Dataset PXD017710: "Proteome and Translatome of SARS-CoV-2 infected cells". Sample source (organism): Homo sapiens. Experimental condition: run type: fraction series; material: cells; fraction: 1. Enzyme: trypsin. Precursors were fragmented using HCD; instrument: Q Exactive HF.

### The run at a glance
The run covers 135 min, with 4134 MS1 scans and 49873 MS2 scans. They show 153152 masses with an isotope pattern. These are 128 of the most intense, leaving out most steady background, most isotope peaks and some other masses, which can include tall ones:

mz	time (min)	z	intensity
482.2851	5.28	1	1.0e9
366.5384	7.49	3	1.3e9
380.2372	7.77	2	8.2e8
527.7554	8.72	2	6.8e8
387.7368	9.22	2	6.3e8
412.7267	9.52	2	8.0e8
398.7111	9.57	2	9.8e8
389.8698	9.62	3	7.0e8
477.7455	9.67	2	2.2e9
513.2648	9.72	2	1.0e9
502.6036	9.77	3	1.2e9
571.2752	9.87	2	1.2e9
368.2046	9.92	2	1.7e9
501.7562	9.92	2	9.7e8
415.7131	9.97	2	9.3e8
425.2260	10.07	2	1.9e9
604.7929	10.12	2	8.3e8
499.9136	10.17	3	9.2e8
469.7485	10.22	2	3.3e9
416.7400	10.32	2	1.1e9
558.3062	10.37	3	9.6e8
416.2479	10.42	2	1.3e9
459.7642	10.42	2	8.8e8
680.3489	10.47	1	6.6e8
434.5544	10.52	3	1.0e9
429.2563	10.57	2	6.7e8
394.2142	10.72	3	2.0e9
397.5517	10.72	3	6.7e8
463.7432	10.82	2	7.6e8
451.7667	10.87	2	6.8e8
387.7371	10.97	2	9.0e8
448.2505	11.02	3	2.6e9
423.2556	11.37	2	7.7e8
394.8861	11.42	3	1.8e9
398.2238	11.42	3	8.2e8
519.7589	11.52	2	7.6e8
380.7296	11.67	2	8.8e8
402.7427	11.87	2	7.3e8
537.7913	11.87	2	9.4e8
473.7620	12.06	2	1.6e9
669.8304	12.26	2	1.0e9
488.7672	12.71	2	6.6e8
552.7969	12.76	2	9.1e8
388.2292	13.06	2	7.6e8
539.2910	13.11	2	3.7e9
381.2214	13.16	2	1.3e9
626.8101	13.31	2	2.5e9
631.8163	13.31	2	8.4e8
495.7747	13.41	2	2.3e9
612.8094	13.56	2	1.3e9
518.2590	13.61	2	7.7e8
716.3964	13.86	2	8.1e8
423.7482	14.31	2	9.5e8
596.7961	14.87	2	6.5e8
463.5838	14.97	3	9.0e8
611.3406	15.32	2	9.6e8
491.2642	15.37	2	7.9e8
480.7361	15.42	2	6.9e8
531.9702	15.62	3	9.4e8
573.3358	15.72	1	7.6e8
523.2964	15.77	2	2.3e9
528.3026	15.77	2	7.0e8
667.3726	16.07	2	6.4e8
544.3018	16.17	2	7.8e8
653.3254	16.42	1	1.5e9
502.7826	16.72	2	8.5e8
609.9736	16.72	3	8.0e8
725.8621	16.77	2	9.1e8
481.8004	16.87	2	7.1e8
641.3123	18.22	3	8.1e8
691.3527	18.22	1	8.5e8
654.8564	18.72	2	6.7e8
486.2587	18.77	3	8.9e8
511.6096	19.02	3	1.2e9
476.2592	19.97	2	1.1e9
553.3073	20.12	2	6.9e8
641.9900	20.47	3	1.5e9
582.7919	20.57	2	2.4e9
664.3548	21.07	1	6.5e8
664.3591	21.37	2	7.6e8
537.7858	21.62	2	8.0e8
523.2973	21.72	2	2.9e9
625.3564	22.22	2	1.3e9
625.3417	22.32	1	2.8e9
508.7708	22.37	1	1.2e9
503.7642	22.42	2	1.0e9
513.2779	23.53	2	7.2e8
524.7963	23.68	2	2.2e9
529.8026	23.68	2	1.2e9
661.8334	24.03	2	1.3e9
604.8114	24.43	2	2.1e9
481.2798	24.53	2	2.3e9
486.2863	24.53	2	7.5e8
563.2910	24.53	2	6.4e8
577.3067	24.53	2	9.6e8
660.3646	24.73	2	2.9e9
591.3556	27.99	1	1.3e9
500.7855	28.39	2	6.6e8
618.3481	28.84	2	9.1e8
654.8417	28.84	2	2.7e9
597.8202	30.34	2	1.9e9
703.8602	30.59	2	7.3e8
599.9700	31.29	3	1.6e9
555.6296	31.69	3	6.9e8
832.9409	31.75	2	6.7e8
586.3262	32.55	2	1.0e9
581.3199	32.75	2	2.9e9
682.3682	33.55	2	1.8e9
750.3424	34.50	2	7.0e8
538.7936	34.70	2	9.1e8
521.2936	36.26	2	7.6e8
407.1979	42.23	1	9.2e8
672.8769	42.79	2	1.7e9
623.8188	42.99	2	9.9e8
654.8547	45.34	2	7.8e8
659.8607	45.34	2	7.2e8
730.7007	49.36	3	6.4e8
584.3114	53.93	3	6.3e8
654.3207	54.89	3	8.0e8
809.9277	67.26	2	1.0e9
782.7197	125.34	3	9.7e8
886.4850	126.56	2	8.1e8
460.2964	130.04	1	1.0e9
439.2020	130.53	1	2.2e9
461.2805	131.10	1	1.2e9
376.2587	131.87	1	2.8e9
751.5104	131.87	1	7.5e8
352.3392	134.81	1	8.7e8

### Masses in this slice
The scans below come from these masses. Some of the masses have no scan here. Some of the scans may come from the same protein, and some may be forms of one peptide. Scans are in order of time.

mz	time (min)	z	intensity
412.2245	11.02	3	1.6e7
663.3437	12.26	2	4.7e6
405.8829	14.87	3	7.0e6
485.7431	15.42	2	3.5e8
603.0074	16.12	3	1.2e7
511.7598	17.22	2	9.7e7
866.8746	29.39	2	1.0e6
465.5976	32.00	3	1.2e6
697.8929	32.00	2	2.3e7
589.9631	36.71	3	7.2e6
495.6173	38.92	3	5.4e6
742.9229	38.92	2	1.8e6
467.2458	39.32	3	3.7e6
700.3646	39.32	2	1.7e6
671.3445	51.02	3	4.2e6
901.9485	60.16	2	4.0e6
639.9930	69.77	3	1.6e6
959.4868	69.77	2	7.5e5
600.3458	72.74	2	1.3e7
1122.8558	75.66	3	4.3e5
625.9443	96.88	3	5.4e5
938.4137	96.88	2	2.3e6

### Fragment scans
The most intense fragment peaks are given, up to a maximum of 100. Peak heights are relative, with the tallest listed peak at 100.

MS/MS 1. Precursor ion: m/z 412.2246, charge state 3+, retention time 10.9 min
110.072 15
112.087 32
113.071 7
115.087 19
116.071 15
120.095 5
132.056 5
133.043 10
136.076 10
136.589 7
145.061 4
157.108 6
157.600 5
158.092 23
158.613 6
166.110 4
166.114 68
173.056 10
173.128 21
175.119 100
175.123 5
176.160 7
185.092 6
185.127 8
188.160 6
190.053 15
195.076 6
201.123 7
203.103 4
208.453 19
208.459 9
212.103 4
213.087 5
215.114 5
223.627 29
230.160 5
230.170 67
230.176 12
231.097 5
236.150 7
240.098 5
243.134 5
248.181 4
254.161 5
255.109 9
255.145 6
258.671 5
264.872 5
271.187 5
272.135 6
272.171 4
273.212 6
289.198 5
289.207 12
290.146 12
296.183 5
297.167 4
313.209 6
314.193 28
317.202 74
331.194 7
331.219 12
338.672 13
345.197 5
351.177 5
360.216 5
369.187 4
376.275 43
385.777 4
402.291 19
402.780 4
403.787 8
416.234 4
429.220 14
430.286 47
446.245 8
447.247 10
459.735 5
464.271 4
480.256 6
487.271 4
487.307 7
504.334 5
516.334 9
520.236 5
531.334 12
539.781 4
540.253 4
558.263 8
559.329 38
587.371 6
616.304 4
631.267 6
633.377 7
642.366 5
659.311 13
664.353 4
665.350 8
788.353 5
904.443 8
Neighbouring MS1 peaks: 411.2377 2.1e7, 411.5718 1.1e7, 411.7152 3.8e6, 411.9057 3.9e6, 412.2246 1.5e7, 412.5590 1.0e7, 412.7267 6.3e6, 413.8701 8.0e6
Marked peaks: none made
Top candidate: no reliable match

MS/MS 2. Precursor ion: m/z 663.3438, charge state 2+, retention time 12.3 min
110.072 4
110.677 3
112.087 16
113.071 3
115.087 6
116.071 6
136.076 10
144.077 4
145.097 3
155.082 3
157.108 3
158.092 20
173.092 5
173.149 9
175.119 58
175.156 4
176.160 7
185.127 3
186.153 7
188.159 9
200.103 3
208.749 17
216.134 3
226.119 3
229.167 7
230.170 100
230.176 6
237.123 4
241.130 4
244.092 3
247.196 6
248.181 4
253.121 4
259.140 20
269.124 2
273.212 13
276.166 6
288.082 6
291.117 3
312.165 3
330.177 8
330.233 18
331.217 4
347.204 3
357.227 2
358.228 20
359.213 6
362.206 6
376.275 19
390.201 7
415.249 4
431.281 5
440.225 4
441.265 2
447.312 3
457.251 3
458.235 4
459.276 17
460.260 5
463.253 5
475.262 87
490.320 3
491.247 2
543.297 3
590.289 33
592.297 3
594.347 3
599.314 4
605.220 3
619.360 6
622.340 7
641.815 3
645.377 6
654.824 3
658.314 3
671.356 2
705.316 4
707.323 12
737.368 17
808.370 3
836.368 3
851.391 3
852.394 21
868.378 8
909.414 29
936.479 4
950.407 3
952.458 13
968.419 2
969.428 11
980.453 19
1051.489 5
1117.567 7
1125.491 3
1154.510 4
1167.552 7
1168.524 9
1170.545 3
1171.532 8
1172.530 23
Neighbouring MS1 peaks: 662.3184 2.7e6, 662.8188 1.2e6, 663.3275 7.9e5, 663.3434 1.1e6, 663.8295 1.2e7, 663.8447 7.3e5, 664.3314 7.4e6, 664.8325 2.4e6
Marked peaks:
376.275 → y1
490.320 → y2
619.360 → y3
936.479 → y6
390.201 → b1
491.247 → b2
592.297 → b3
707.323 → b4
836.368 → b5
950.407 → b6
362.206 → a1
463.253 → a2
808.370 → a5
654.824 → precursor-NH3²⁺
230.170 → tag ion
Top candidate: [+229.1629]-C[+57.0215]TTDENK[+229.1629] (very likely)
Looks chimeric with: [+229.1629]-QTYDDGAATR (2+, m/z 663.83): y1 175.119, y2 276.166, y3 347.204, b2 459.276, y5 475.262, y6 590.289, b3 622.340, y7 705.316, b4 737.368, b5 852.394, y8 868.378, b6 909.414, y9 969.428, b7 980.453, b8 1051.489

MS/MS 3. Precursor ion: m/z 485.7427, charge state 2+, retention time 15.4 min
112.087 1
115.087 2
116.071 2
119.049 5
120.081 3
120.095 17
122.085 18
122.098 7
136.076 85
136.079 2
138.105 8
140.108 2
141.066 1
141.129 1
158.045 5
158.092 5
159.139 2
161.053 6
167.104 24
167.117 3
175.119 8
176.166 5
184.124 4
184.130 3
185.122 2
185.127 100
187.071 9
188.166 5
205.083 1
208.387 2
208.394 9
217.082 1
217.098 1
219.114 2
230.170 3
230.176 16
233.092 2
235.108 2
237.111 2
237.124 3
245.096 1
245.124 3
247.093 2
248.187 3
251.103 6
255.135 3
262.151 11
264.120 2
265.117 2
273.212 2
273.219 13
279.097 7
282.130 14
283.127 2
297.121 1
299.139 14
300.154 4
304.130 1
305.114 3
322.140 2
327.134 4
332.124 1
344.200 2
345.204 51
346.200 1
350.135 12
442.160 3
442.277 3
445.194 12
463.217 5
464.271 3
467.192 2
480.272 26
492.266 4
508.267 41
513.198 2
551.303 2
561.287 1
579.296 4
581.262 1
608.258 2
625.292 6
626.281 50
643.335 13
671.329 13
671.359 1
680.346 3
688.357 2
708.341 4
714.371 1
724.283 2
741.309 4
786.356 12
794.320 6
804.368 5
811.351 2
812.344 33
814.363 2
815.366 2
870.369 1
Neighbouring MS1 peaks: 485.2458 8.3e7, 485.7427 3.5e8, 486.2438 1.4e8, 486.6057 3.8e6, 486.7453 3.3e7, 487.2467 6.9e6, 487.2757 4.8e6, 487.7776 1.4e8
Marked peaks: none made
Top candidate: not identified

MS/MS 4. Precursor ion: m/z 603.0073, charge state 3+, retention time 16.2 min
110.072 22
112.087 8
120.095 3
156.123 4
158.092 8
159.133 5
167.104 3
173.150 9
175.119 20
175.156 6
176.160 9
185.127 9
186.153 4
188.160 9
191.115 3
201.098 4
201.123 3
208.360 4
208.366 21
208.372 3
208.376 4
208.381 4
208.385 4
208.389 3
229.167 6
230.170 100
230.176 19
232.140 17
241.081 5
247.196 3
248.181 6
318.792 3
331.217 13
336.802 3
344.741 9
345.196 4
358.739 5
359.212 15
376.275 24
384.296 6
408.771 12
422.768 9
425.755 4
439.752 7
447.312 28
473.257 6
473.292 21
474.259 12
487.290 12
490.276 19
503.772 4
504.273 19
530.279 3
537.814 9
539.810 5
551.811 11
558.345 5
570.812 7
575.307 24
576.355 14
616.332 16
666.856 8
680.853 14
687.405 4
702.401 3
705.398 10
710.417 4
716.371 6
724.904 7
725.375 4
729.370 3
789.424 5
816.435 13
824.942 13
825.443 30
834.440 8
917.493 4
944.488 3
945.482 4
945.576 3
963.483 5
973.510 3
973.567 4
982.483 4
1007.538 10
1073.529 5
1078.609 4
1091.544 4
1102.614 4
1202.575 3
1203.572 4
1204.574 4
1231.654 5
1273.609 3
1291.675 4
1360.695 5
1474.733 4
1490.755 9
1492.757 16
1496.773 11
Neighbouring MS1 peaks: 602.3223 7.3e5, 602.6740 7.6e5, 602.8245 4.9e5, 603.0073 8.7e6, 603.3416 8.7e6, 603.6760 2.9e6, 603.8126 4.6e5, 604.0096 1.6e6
Marked peaks:
376.275 → y1
447.312 → y2
576.355 → y3
705.398 → y4
834.440 → y5
963.483 → y6
1091.544 → y7
724.904 → y8²⁺
359.212 → b1
358.739 → b2²⁺
422.768 → b3²⁺
973.567 → b4
487.290 → b4²⁺
1102.614 → b5
551.811 → b5²⁺
1231.654 → b6
616.332 → b6²⁺
1360.695 → b7
680.853 → b7²⁺
716.371 → b8²⁺
558.345 → y3-H2O
816.435 → y5-H2O
1073.529 → y7-H2O
331.217 → a1
945.576 → a4
230.170 → tag ion
Top candidate: [+229.1629]-EK[+229.1629]QEEEEAK[+229.1629] (near certain)

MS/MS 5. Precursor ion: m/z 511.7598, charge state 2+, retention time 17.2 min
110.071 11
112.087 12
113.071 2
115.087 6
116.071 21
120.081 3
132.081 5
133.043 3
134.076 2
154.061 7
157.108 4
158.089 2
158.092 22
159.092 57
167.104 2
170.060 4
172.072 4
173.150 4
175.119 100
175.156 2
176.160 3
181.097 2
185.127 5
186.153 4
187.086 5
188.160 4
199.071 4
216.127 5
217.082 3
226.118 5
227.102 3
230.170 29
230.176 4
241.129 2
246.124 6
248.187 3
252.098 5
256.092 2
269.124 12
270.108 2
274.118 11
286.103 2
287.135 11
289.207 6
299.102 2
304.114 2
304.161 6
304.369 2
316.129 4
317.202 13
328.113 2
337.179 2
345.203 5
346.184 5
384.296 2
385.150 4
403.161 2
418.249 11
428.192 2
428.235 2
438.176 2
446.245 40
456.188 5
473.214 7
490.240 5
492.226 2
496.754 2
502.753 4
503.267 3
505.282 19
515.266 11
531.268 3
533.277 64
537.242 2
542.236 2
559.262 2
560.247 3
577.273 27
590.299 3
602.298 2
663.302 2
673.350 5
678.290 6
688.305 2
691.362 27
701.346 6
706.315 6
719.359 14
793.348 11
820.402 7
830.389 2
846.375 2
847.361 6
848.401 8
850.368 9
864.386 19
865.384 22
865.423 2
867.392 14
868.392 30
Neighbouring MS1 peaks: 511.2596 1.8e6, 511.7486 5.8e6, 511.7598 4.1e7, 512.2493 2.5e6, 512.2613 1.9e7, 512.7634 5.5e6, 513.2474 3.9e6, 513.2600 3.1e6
Marked peaks:
175.119 → y1
490.240 → y4
577.273 → y5
706.315 → y6
317.202 → b1
446.245 → b2
533.277 → b3
848.401 → b6
157.108 → y1-H2O
158.092 → y1-NH3
473.214 → y4-NH3
559.262 → y5-H2O
560.247 → y5-NH3
688.305 → y6-H2O
428.235 → b2-H2O
515.266 → b3-H2O
602.298 → b4-H2O
830.389 → b6-H2O
289.207 → a1
418.249 → a2
505.282 → a3
820.402 → a6
502.753 → precursor-H2O²⁺
199.071 → int. ES-H2O
217.082 → int. ES
286.103 → int. ESS-H2O
304.114 → int. ESS
316.129 → int. SNN
403.161 → int. SSNN
112.087 → immonium R-NH3
230.170 → tag ion
Top candidate: [+229.1629]-SESSNNR (likely)

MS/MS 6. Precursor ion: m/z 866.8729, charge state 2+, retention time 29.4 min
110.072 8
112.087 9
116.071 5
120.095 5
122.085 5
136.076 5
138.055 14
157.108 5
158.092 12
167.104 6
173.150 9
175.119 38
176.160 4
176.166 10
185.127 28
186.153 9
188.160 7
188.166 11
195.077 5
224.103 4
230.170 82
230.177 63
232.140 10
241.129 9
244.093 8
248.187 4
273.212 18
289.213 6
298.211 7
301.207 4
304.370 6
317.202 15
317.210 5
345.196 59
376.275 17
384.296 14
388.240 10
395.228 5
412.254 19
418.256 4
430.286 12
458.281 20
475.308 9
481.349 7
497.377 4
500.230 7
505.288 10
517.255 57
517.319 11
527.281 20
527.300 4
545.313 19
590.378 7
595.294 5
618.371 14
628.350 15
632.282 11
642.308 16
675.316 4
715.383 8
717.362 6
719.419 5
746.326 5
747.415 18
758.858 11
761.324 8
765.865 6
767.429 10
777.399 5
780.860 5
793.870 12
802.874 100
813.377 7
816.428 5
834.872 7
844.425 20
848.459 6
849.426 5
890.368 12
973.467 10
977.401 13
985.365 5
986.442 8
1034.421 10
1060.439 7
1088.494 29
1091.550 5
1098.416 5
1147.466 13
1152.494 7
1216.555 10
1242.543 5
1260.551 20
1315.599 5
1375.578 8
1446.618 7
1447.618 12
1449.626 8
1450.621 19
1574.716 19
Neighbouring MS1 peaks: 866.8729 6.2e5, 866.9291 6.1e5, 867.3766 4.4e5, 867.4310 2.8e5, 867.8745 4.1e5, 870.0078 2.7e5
Marked peaks:
175.119 → y1
345.196 → b1
458.281 → b2
545.313 → b3
1152.494 → b8
157.108 → y1-H2O
158.092 → y1-NH3
517.255 → y4-CH4SO
632.282 → y5-CH4SO
761.324 → y6-CH4SO
890.368 → y7-CH4SO
977.401 → y8-CH4SO
527.300 → b3-H2O
628.350 → b4-CH4SO
715.383 → b5-CH4SO
844.425 → b6-CH4SO
973.467 → b7-CH4SO
1088.494 → b8-CH4SO
1216.555 → b9-CH4SO
317.202 → a1
430.286 → a2
517.319 → a3
834.872 → precursor-CH4SO²⁺
112.087 → immonium R-NH3
230.170 → tag ion
Top candidate: [+229.1629]-DLSM[+15.9949]SEEDQM[+15.9949]MR (toss-up); or [+229.1629]-DLSM[+15.9949]SEEDQMM[+15.9949]R (toss-up)

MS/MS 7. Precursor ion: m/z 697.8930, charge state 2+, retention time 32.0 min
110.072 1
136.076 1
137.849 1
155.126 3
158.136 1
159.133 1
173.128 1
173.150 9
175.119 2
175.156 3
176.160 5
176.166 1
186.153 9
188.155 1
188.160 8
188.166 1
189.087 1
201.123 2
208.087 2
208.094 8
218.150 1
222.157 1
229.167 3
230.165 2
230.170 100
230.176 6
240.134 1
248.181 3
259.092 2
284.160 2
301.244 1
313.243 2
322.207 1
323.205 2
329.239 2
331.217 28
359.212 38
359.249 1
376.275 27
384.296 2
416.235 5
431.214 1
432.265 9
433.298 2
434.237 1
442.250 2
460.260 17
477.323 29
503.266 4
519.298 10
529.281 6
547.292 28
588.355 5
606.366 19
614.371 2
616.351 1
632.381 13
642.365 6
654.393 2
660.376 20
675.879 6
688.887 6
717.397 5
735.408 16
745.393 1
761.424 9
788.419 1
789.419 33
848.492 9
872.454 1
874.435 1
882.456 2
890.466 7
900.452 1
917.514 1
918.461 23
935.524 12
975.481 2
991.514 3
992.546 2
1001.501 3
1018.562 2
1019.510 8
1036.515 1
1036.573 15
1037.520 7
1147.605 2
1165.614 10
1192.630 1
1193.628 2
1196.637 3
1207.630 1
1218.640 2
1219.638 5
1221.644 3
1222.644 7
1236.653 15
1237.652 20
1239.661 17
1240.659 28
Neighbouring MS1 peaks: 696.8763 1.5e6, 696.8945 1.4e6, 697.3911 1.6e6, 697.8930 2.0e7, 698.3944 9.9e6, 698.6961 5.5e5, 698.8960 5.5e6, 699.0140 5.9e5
Marked peaks:
376.275 → y1
477.323 → y2
606.366 → y3
735.408 → y4
848.492 → y5
935.524 → y6
1036.573 → y7
359.212 → b1
460.260 → b2
547.292 → b3
660.376 → b4
789.419 → b5
918.461 → b6
1019.510 → b7
359.249 → y1-NH3
588.355 → y3-H2O
717.397 → y4-H2O
416.235 → y5-NH3²⁺
917.514 → y6-H2O
1018.562 → y7-H2O
442.250 → b2-H2O
529.281 → b3-H2O
642.365 → b4-H2O
900.452 → b6-H2O
1001.501 → b7-H2O
331.217 → a1
432.265 → a2
519.298 → a3
632.381 → a4
761.424 → a5
890.466 → a6
991.514 → a7
688.887 → precursor-H2O²⁺
173.128 → int. SL-CO
189.087 → int. TS
201.123 → int. SL
259.092 → int. EE
431.214 → int. TSLE
230.170 → tag ion
Top candidate: [+229.1629]-ETSLEETK[+229.1629] (near certain)

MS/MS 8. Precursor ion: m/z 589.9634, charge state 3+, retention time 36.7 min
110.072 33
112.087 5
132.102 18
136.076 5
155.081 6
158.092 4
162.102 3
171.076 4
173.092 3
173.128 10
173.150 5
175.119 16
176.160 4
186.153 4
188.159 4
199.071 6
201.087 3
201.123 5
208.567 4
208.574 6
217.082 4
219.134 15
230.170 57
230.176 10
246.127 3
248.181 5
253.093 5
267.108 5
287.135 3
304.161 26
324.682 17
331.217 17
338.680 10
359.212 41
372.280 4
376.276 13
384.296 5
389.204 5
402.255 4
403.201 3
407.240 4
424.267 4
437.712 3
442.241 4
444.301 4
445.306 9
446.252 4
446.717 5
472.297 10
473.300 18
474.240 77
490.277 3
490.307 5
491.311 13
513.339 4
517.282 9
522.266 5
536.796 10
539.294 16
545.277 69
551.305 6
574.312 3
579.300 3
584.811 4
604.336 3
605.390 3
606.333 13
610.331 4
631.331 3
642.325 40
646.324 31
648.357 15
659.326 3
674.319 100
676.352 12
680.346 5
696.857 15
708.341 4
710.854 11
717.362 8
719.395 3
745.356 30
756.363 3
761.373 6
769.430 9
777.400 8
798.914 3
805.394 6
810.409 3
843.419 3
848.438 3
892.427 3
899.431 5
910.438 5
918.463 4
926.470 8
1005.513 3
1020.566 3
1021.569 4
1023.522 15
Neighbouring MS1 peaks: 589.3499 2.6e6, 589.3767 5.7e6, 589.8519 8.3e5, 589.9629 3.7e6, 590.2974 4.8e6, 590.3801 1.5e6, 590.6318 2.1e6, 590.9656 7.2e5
Marked peaks:
132.102 → y1
219.134 → y2
756.363 → y6
926.470 → y8
1023.522 → y9
359.212 → b1
474.240 → b2
545.277 → b3
674.319 → b4
745.356 → b5
899.431 → b7
584.811 → b9²⁺
642.325 → b10²⁺
710.854 → b11²⁺
201.123 → y2-H2O
1005.513 → y9-H2O
331.217 → a1
517.282 → a3
646.324 → a4
717.362 → a5
155.081 → int. PG
173.092 → int. AE-CO
199.071 → int. ES-H2O
201.087 → int. AE
217.082 → int. ES
253.093 → int. DH
267.108 → int. HE
424.267 → int. PGIR
442.241 → int. GIRD
539.294 → int. PGIRD
676.352 → int. PGIRDH
110.072 → immonium H
112.087 → immonium R-NH3
230.170 → tag ion
Top candidate: [+229.1629]-EDAEAPGIRDHESL (near certain)

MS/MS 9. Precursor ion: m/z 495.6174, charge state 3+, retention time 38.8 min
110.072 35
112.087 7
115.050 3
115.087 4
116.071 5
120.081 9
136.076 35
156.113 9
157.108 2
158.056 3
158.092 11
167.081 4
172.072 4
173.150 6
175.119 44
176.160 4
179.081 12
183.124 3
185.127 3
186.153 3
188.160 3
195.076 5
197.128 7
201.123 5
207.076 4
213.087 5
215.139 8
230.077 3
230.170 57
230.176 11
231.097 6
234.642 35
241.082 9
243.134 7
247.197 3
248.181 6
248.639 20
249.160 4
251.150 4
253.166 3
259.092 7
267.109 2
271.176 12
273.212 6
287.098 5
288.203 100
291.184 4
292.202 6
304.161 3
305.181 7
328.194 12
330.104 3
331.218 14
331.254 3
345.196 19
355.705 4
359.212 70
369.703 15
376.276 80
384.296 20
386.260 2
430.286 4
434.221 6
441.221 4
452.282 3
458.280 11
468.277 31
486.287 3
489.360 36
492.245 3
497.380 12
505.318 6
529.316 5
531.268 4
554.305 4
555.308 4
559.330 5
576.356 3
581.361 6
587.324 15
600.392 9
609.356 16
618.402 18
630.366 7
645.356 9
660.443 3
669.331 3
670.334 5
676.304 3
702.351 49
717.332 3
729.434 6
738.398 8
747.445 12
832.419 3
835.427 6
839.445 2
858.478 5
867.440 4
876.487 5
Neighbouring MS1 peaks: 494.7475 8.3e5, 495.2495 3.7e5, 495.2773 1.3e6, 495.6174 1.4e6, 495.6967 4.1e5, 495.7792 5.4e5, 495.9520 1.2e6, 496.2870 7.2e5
Marked peaks:
376.276 → y1
489.360 → y2
618.402 → y3
747.445 → y4
876.487 → y5
359.212 → b1
248.639 → b2²⁺
609.356 → b3
305.181 → b3²⁺
738.398 → b4
369.703 → b4²⁺
867.440 → b5
434.221 → b5²⁺
600.392 → y3-H2O
729.434 → y4-H2O
858.478 → y5-H2O
486.287 → y6-H2O²⁺
555.308 → y7-NH3²⁺
331.218 → a1
468.277 → a2
581.361 → a3
839.445 → a5
110.072 → immonium H
230.170 → tag ion
Top candidate: [+229.1629]-EHLEEEIK[+229.1629] (near certain)

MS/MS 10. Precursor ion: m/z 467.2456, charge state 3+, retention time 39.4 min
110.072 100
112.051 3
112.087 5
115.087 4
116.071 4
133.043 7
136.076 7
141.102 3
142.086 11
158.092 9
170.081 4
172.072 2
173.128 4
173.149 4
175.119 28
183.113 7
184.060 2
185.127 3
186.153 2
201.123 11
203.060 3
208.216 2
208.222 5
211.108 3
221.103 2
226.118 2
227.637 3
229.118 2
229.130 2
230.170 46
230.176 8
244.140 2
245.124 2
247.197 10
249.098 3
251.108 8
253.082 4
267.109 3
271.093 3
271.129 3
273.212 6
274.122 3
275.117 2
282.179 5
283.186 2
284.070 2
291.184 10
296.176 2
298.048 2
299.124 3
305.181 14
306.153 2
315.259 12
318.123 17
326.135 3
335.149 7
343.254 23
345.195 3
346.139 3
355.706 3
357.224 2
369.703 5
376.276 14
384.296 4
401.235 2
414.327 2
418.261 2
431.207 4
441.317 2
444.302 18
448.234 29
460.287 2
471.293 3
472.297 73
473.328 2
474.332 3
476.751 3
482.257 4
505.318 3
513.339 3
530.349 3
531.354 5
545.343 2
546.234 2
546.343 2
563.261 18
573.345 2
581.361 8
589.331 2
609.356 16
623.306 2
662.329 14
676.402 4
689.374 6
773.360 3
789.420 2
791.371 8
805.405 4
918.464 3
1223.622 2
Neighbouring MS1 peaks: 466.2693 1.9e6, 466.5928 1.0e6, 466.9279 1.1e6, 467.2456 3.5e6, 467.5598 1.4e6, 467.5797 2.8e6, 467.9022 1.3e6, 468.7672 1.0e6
Marked peaks:
175.119 → y1
335.149 → y2
448.234 → y3
563.261 → y4
662.329 → y5
791.371 → y6
343.254 → b1
472.297 → b2
609.356 → b3
305.181 → b3²⁺
369.703 → b4²⁺
476.751 → b6²⁺
158.092 → y1-NH3
318.123 → y2-NH3
431.207 → y3-NH3
546.234 → y4-NH3
773.360 → y6-H2O
296.176 → b3-H2O²⁺
315.259 → a1
444.302 → a2
581.361 → a3
201.123 → int. EV-CO
211.108 → int. EV-H2O
229.118 → int. EV
249.098 → int. EH-H2O
267.109 → int. EH
274.122 → int. LC[+57.0215]
110.072 → immonium H
112.087 → immonium R-NH3
133.043 → immonium C(cam)
230.170 → tag ion
Top candidate: [+229.1629]-LEHEVDLC[+57.0215]R (near certain)

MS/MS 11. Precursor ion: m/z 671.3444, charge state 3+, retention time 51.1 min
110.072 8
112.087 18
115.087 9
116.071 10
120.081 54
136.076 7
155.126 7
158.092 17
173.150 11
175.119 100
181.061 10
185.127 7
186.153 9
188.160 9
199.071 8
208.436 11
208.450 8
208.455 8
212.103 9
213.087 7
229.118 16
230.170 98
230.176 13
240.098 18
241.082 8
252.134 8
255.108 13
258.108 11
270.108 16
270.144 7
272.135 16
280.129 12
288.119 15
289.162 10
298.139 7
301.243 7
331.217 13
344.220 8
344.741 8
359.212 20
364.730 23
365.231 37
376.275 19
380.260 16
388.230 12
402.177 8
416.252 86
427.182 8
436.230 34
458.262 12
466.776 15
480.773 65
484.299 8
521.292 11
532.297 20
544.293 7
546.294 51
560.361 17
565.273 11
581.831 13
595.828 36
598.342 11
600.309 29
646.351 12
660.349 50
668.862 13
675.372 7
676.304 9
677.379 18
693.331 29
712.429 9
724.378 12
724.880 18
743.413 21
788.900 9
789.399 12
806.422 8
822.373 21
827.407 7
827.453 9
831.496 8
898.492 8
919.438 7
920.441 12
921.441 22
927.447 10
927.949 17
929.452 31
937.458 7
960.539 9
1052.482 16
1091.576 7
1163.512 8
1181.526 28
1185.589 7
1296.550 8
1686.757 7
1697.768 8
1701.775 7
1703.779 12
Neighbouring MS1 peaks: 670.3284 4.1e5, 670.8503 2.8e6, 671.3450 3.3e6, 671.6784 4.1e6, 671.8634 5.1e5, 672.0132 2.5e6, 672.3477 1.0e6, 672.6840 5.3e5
Marked peaks:
175.119 → y1
289.162 → y2
436.230 → y3
565.273 → y4
693.331 → y5
822.373 → y6
921.441 → y7
1052.482 → y8
1181.526 → y9
1296.550 → y10
827.407 → y11²⁺
359.212 → b1
831.496 → b3
416.252 → b3²⁺
960.539 → b4
480.773 → b4²⁺
1091.576 → b5
546.294 → b5²⁺
595.828 → b6²⁺
660.349 → b7²⁺
724.378 → b8²⁺
788.900 → b9²⁺
158.092 → y1-NH3
272.135 → y2-NH3
676.304 → y5-NH3
1163.512 → y9-H2O
331.217 → a1
229.118 → int. VE
240.098 → int. EQ-H2O
258.108 → int. EQ
112.087 → immonium R-NH3
120.081 → immonium F
230.170 → tag ion
724.880 → b8²⁺ 13C
789.399 → b9²⁺ 13C
Top candidate: [+229.1629]-EK[+229.1629]DEMVEQEFNR (near certain)

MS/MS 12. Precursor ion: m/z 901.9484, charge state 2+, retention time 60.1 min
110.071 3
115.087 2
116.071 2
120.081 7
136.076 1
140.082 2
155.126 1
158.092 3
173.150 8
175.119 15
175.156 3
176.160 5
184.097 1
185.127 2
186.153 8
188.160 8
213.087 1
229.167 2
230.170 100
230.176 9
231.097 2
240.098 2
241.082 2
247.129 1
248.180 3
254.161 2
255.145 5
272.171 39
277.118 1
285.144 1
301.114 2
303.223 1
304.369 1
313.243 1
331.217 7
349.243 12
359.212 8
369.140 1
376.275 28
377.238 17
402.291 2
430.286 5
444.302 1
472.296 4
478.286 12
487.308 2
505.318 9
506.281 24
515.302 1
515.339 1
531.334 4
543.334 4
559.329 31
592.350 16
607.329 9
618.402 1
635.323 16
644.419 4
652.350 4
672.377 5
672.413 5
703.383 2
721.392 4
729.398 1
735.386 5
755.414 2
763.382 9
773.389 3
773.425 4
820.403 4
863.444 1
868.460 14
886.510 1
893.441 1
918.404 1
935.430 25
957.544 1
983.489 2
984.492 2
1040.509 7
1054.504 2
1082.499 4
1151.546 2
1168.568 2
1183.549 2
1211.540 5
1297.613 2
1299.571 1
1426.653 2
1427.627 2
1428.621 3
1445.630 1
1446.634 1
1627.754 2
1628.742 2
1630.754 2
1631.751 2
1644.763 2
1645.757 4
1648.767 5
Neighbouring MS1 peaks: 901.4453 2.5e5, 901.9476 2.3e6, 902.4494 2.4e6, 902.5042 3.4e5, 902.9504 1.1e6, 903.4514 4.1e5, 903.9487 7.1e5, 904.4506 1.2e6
Marked peaks:
376.275 → y1
505.318 → y2
592.350 → y3
721.392 → y4
868.460 → y5
983.489 → y6
1040.509 → y7
1168.568 → y8
1297.613 → y9
1426.653 → y10
377.238 → b1
506.281 → b2
635.323 → b3
763.382 → b4
820.403 → b5
935.430 → b6
1082.499 → b7
1211.540 → b8
1427.627 → b10
487.308 → y2-H2O
703.383 → y4-H2O
1151.546 → y8-NH3
918.404 → b6-NH3
349.243 → a1
478.286 → a2
607.329 → a3
735.386 → a4
1054.504 → a7
1183.549 → a8
301.114 → int. QGD
120.081 → immonium F
230.170 → tag ion
984.492 → y6 13C
1428.621 → b10 13C
Top candidate: [+229.1629]-FEEQGDFESEK[+229.1629] (near certain)

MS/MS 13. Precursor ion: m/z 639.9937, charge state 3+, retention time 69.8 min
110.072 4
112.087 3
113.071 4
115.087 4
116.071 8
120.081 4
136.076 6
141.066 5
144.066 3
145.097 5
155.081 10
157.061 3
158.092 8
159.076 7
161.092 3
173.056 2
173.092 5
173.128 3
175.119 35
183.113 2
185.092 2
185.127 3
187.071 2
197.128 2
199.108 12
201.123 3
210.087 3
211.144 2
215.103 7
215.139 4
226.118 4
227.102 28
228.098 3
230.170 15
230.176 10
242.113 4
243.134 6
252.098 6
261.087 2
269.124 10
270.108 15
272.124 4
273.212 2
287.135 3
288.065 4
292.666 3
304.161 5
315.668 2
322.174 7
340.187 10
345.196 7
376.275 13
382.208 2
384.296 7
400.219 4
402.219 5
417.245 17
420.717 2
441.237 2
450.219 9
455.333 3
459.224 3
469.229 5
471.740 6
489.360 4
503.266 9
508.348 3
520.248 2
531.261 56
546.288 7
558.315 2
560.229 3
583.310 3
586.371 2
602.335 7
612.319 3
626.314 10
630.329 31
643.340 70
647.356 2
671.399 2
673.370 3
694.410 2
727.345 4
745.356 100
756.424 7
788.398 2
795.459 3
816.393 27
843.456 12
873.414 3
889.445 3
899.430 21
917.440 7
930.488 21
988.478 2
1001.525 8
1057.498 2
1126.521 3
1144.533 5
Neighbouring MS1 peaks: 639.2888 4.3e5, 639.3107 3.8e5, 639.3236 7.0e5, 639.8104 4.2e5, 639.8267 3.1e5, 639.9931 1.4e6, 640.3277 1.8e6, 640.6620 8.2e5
Marked peaks:
175.119 → y1
304.161 → y2
417.245 → y3
546.288 → y4
643.340 → y5
322.174 → y5²⁺
756.424 → y6
843.456 → y7
930.488 → y8
1001.525 → y9
345.196 → b1
402.219 → b2
531.261 → b3
630.329 → b4
745.356 → b5
816.393 → b6
917.440 → b7
988.478 → b8
158.092 → y1-NH3
287.135 → y2-NH3
400.219 → y3-NH3
626.314 → y5-NH3
612.319 → b4-H2O
727.345 → b5-H2O
899.430 → b7-H2O
1057.498 → b9-H2O
1144.533 → b10-H2O
503.266 → a3
602.335 → a4
788.398 → a6
889.445 → a7
141.066 → int. AS-H2O
145.097 → int. AT-CO
155.081 → int. AT-H2O
159.076 → int. AS
173.092 → int. AT
173.128 → int. SI-CO
183.113 → int. SI-H2O
187.071 → int. GE
199.108 → int. PE-CO
201.123 → int. SI
211.144 → int. IP
215.103 → int. VD
215.139 → int. EL-CO
227.102 → int. PE
243.134 → int. EL
340.187 → int. IPE
469.229 → int. PELE
112.087 → immonium R-NH3
230.170 → tag ion
Top candidate: [+229.1629]-DGEVDATASSIPELER (near certain)

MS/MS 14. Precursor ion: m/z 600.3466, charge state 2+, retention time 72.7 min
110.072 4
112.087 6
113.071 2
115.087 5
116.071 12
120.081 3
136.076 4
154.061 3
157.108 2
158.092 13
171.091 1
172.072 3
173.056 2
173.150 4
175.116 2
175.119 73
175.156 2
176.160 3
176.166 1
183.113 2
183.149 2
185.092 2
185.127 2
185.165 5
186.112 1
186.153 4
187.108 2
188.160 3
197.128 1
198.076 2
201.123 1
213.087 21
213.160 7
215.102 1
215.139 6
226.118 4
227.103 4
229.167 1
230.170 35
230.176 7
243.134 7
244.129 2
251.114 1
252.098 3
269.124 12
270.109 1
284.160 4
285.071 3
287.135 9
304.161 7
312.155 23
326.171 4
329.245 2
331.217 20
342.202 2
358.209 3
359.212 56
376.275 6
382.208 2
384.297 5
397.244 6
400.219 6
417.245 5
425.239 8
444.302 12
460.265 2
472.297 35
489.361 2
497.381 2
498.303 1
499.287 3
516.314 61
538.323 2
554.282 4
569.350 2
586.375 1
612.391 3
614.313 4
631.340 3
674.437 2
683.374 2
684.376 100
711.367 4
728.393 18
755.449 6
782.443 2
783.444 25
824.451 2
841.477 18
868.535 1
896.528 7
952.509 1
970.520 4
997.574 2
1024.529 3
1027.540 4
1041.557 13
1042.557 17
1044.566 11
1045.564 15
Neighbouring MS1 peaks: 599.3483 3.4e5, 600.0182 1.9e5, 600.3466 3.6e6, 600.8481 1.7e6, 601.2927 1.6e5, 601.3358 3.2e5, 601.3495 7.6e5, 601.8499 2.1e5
Marked peaks:
175.119 → y1
304.161 → y2
417.245 → y3
516.314 → y4
631.340 → y5
728.393 → y6
841.477 → y7
359.212 → b1
472.297 → b2
569.350 → b3
684.376 → b4
783.444 → b5
896.528 → b6
157.108 → y1-H2O
158.092 → y1-NH3
287.135 → y2-NH3
400.219 → y3-NH3
498.303 → y4-H2O
499.287 → y4-NH3
614.313 → y5-NH3
711.367 → y6-NH3
824.451 → y7-NH3
331.217 → a1
444.302 → a2
755.449 → a5
868.535 → a6
185.092 → int. PD-CO
185.165 → int. VL-CO
187.108 → int. DV-CO
213.087 → int. PD
213.160 → int. VL
215.102 → int. DV
215.139 → int. LE-CO
243.134 → int. LE
312.155 → int. PDV
326.171 → int. LPD
342.202 → int. VLE
425.239 → int. LPDV
554.282 → int. PDVLE
112.087 → immonium R-NH3
230.170 → tag ion
Top candidate: [+229.1629]-ELPDVLER (near certain)

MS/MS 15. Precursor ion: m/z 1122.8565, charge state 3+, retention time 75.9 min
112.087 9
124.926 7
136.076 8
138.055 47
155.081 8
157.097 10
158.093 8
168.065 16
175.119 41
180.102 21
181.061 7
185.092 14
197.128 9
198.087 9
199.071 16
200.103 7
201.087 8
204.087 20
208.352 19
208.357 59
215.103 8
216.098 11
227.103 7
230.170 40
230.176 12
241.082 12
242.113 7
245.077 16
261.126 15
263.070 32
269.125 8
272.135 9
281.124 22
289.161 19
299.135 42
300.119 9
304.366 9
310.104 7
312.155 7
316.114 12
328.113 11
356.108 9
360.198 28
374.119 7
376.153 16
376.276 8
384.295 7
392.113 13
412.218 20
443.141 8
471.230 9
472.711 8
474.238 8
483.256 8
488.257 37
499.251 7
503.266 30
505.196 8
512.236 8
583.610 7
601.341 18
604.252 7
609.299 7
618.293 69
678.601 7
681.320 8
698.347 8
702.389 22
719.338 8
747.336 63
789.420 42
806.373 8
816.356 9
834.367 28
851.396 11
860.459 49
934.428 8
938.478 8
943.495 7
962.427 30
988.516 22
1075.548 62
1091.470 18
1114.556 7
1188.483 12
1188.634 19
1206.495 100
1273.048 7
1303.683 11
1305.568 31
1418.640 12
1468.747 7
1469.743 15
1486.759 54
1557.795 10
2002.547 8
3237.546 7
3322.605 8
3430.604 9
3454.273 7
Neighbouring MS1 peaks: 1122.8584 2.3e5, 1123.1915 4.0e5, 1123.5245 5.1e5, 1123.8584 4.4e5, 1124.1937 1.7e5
Marked peaks:
175.119 → y1
289.161 → y2
360.198 → y3
488.257 → y4
601.341 → y5
702.389 → y6
789.420 → y7
860.459 → y8
988.516 → y9
1075.548 → y10
1188.634 → y11
1486.759 → y14
1557.795 → y15
503.266 → b3
618.293 → b4
747.336 → b5
834.367 → b6
962.427 → b7
1091.470 → b8
1206.495 → b9
1305.568 → b10
1418.640 → b11
158.093 → y1-NH3
272.135 → y2-NH3
471.230 → y4-NH3
1468.747 → y14-H2O
1469.743 → y14-NH3
816.356 → b6-H2O
1188.483 → b9-H2O
719.338 → a5
806.373 → a6
934.428 → a7
157.097 → int. PS-CO
185.092 → int. PS
198.087 → int. SQ-H2O
200.103 → int. QA
201.087 → int. EA
215.103 → int. DV
216.098 → int. SQ
245.077 → int. ED
261.126 → int. LM[+15.9949]
263.070 → int. M[+15.9949]D
281.124 → int. PSN-H2O
299.135 → int. PSN
316.114 → int. DEA
356.108 → int. EDE-H2O
374.119 → int. EDE
376.153 → int. LM[+15.9949]D
392.113 → int. M[+15.9949]DE
412.218 → int. PSNL
499.251 → int. PSNLS
505.196 → int. LM[+15.9949]DE
112.087 → immonium R-NH3
230.170 → tag ion
Top candidate: [+229.1629]-SGEDESQEDVLM[+15.9949]DEAPSNLSQASTLQANR (near certain)

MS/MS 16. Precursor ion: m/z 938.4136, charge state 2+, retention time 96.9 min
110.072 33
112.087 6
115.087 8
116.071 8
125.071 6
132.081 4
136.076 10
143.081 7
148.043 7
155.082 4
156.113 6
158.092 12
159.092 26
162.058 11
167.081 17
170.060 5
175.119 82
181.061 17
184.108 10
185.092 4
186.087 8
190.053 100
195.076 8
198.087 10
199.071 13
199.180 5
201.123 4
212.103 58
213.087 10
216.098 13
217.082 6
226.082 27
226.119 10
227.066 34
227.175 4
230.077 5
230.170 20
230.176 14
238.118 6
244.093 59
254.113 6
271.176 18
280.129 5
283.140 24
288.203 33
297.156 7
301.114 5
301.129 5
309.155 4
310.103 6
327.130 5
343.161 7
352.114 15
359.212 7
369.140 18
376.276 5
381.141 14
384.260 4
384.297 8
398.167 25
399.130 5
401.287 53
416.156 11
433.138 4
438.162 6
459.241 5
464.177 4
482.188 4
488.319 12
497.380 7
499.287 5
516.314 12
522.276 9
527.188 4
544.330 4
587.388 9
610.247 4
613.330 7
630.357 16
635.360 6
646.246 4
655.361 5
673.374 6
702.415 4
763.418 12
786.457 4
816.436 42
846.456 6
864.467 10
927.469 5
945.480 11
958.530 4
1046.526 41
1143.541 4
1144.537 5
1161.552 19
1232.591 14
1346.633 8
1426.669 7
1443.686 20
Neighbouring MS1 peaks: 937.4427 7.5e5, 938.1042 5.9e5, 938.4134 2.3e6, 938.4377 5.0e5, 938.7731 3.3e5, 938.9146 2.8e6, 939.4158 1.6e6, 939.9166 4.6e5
Marked peaks:
175.119 → y1
288.203 → y2
401.287 → y3
516.314 → y4
630.357 → y5
816.436 → y6
945.480 → y7
1046.526 → y8
1161.552 → y9
1232.591 → y10
1346.633 → y11
1443.686 → y12
190.053 → b1
433.138 → b3
158.092 → y1-NH3
271.176 → y2-NH3
384.260 → y3-NH3
499.287 → y4-NH3
613.330 → y5-NH3
927.469 → y7-H2O
1143.541 → y9-H2O
1144.537 → y9-NH3
1426.669 → y12-NH3
254.113 → b2-CH4SO
369.140 → b3-CH4SO
162.058 → a1
184.108 → int. PN-CO
185.092 → int. DP-CO
186.087 → int. NA
199.071 → int. DT-H2O
199.180 → int. IL-CO
212.103 → int. PN
213.087 → int. DP
216.098 → int. QD-CO
217.082 → int. DT
227.175 → int. IL
230.077 → int. ND
244.093 → int. QD
283.140 → int. PNA
301.114 → int. NAD
301.129 → int. WN
327.130 → int. DPN
343.161 → int. NDI
398.167 → int. DPNA
416.156 → int. WND
112.087 → immonium R-NH3
159.092 → immonium W
Top candidate: [+42.0106]-M[+15.9949]QDPNADTEWNDILR (near certain)

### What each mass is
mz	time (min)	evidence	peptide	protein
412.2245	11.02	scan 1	unlabelled	-
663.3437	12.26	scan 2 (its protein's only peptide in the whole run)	[+229.1629]-C[+57.0215]TTDENK[+229.1629]	GAR1 (rests on one peptide)
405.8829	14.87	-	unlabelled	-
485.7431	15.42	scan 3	unlabelled	-
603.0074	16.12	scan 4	[+229.1629]-EK[+229.1629]QEEEEAK[+229.1629]	HUWE1
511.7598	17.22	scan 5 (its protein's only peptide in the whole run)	[+229.1629]-SESSNNR (uncertain)	TNRC6A, if the peptide is right (rests on one peptide)
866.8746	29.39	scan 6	[+229.1629]-DLSM[+15.9949]SEEDQM[+15.9949]MR (site uncertain)	HUWE1
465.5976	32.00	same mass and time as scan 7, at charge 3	[+229.1629]-ETSLEETK[+229.1629]	HUWE1
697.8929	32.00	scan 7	[+229.1629]-ETSLEETK[+229.1629]	HUWE1
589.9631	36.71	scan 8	[+229.1629]-EDAEAPGIRDHESL	HDGF
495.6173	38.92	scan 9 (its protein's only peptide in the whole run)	[+229.1629]-EHLEEEIK[+229.1629]	TRIP11 (rests on one peptide)
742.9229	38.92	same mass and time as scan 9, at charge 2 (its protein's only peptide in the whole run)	[+229.1629]-EHLEEEIK[+229.1629]	TRIP11 (rests on one peptide)
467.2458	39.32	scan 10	[+229.1629]-LEHEVDLC[+57.0215]R	HUWE1
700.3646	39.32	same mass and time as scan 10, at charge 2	[+229.1629]-LEHEVDLC[+57.0215]R	HUWE1
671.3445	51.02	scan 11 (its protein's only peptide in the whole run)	[+229.1629]-EK[+229.1629]DEMVEQEFNR	KDM1A (rests on one peptide)
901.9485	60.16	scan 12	[+229.1629]-FEEQGDFESEK[+229.1629]	OSBPL8
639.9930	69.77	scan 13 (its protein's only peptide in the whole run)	[+229.1629]-DGEVDATASSIPELER	BAZ2A (rests on one peptide)
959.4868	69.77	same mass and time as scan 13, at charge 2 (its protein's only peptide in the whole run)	[+229.1629]-DGEVDATASSIPELER	BAZ2A (rests on one peptide)
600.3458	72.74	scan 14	[+229.1629]-ELPDVLER	PREP
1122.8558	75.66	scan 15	[+229.1629]-SGEDESQEDVLM[+15.9949]DEAPSNLSQASTLQANR	HUWE1
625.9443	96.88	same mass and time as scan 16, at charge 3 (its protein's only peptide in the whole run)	[+42.0106]-M[+15.9949]QDPNADTEWNDILR	PDCL3 (rests on one peptide)
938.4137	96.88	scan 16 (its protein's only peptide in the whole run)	[+42.0106]-M[+15.9949]QDPNADTEWNDILR	PDCL3 (rests on one peptide)

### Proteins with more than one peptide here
- Scans 4, 6, 7, 10 and 15: 5 peptides of E3 ubiquitin-protein ligase HUWE1 (HUWE1, Q7Z6Z7). These scans cover residues 460-468, 1366-1377, 1412-1420, 1734-1741 and 2372-2400 of its 4374 residues.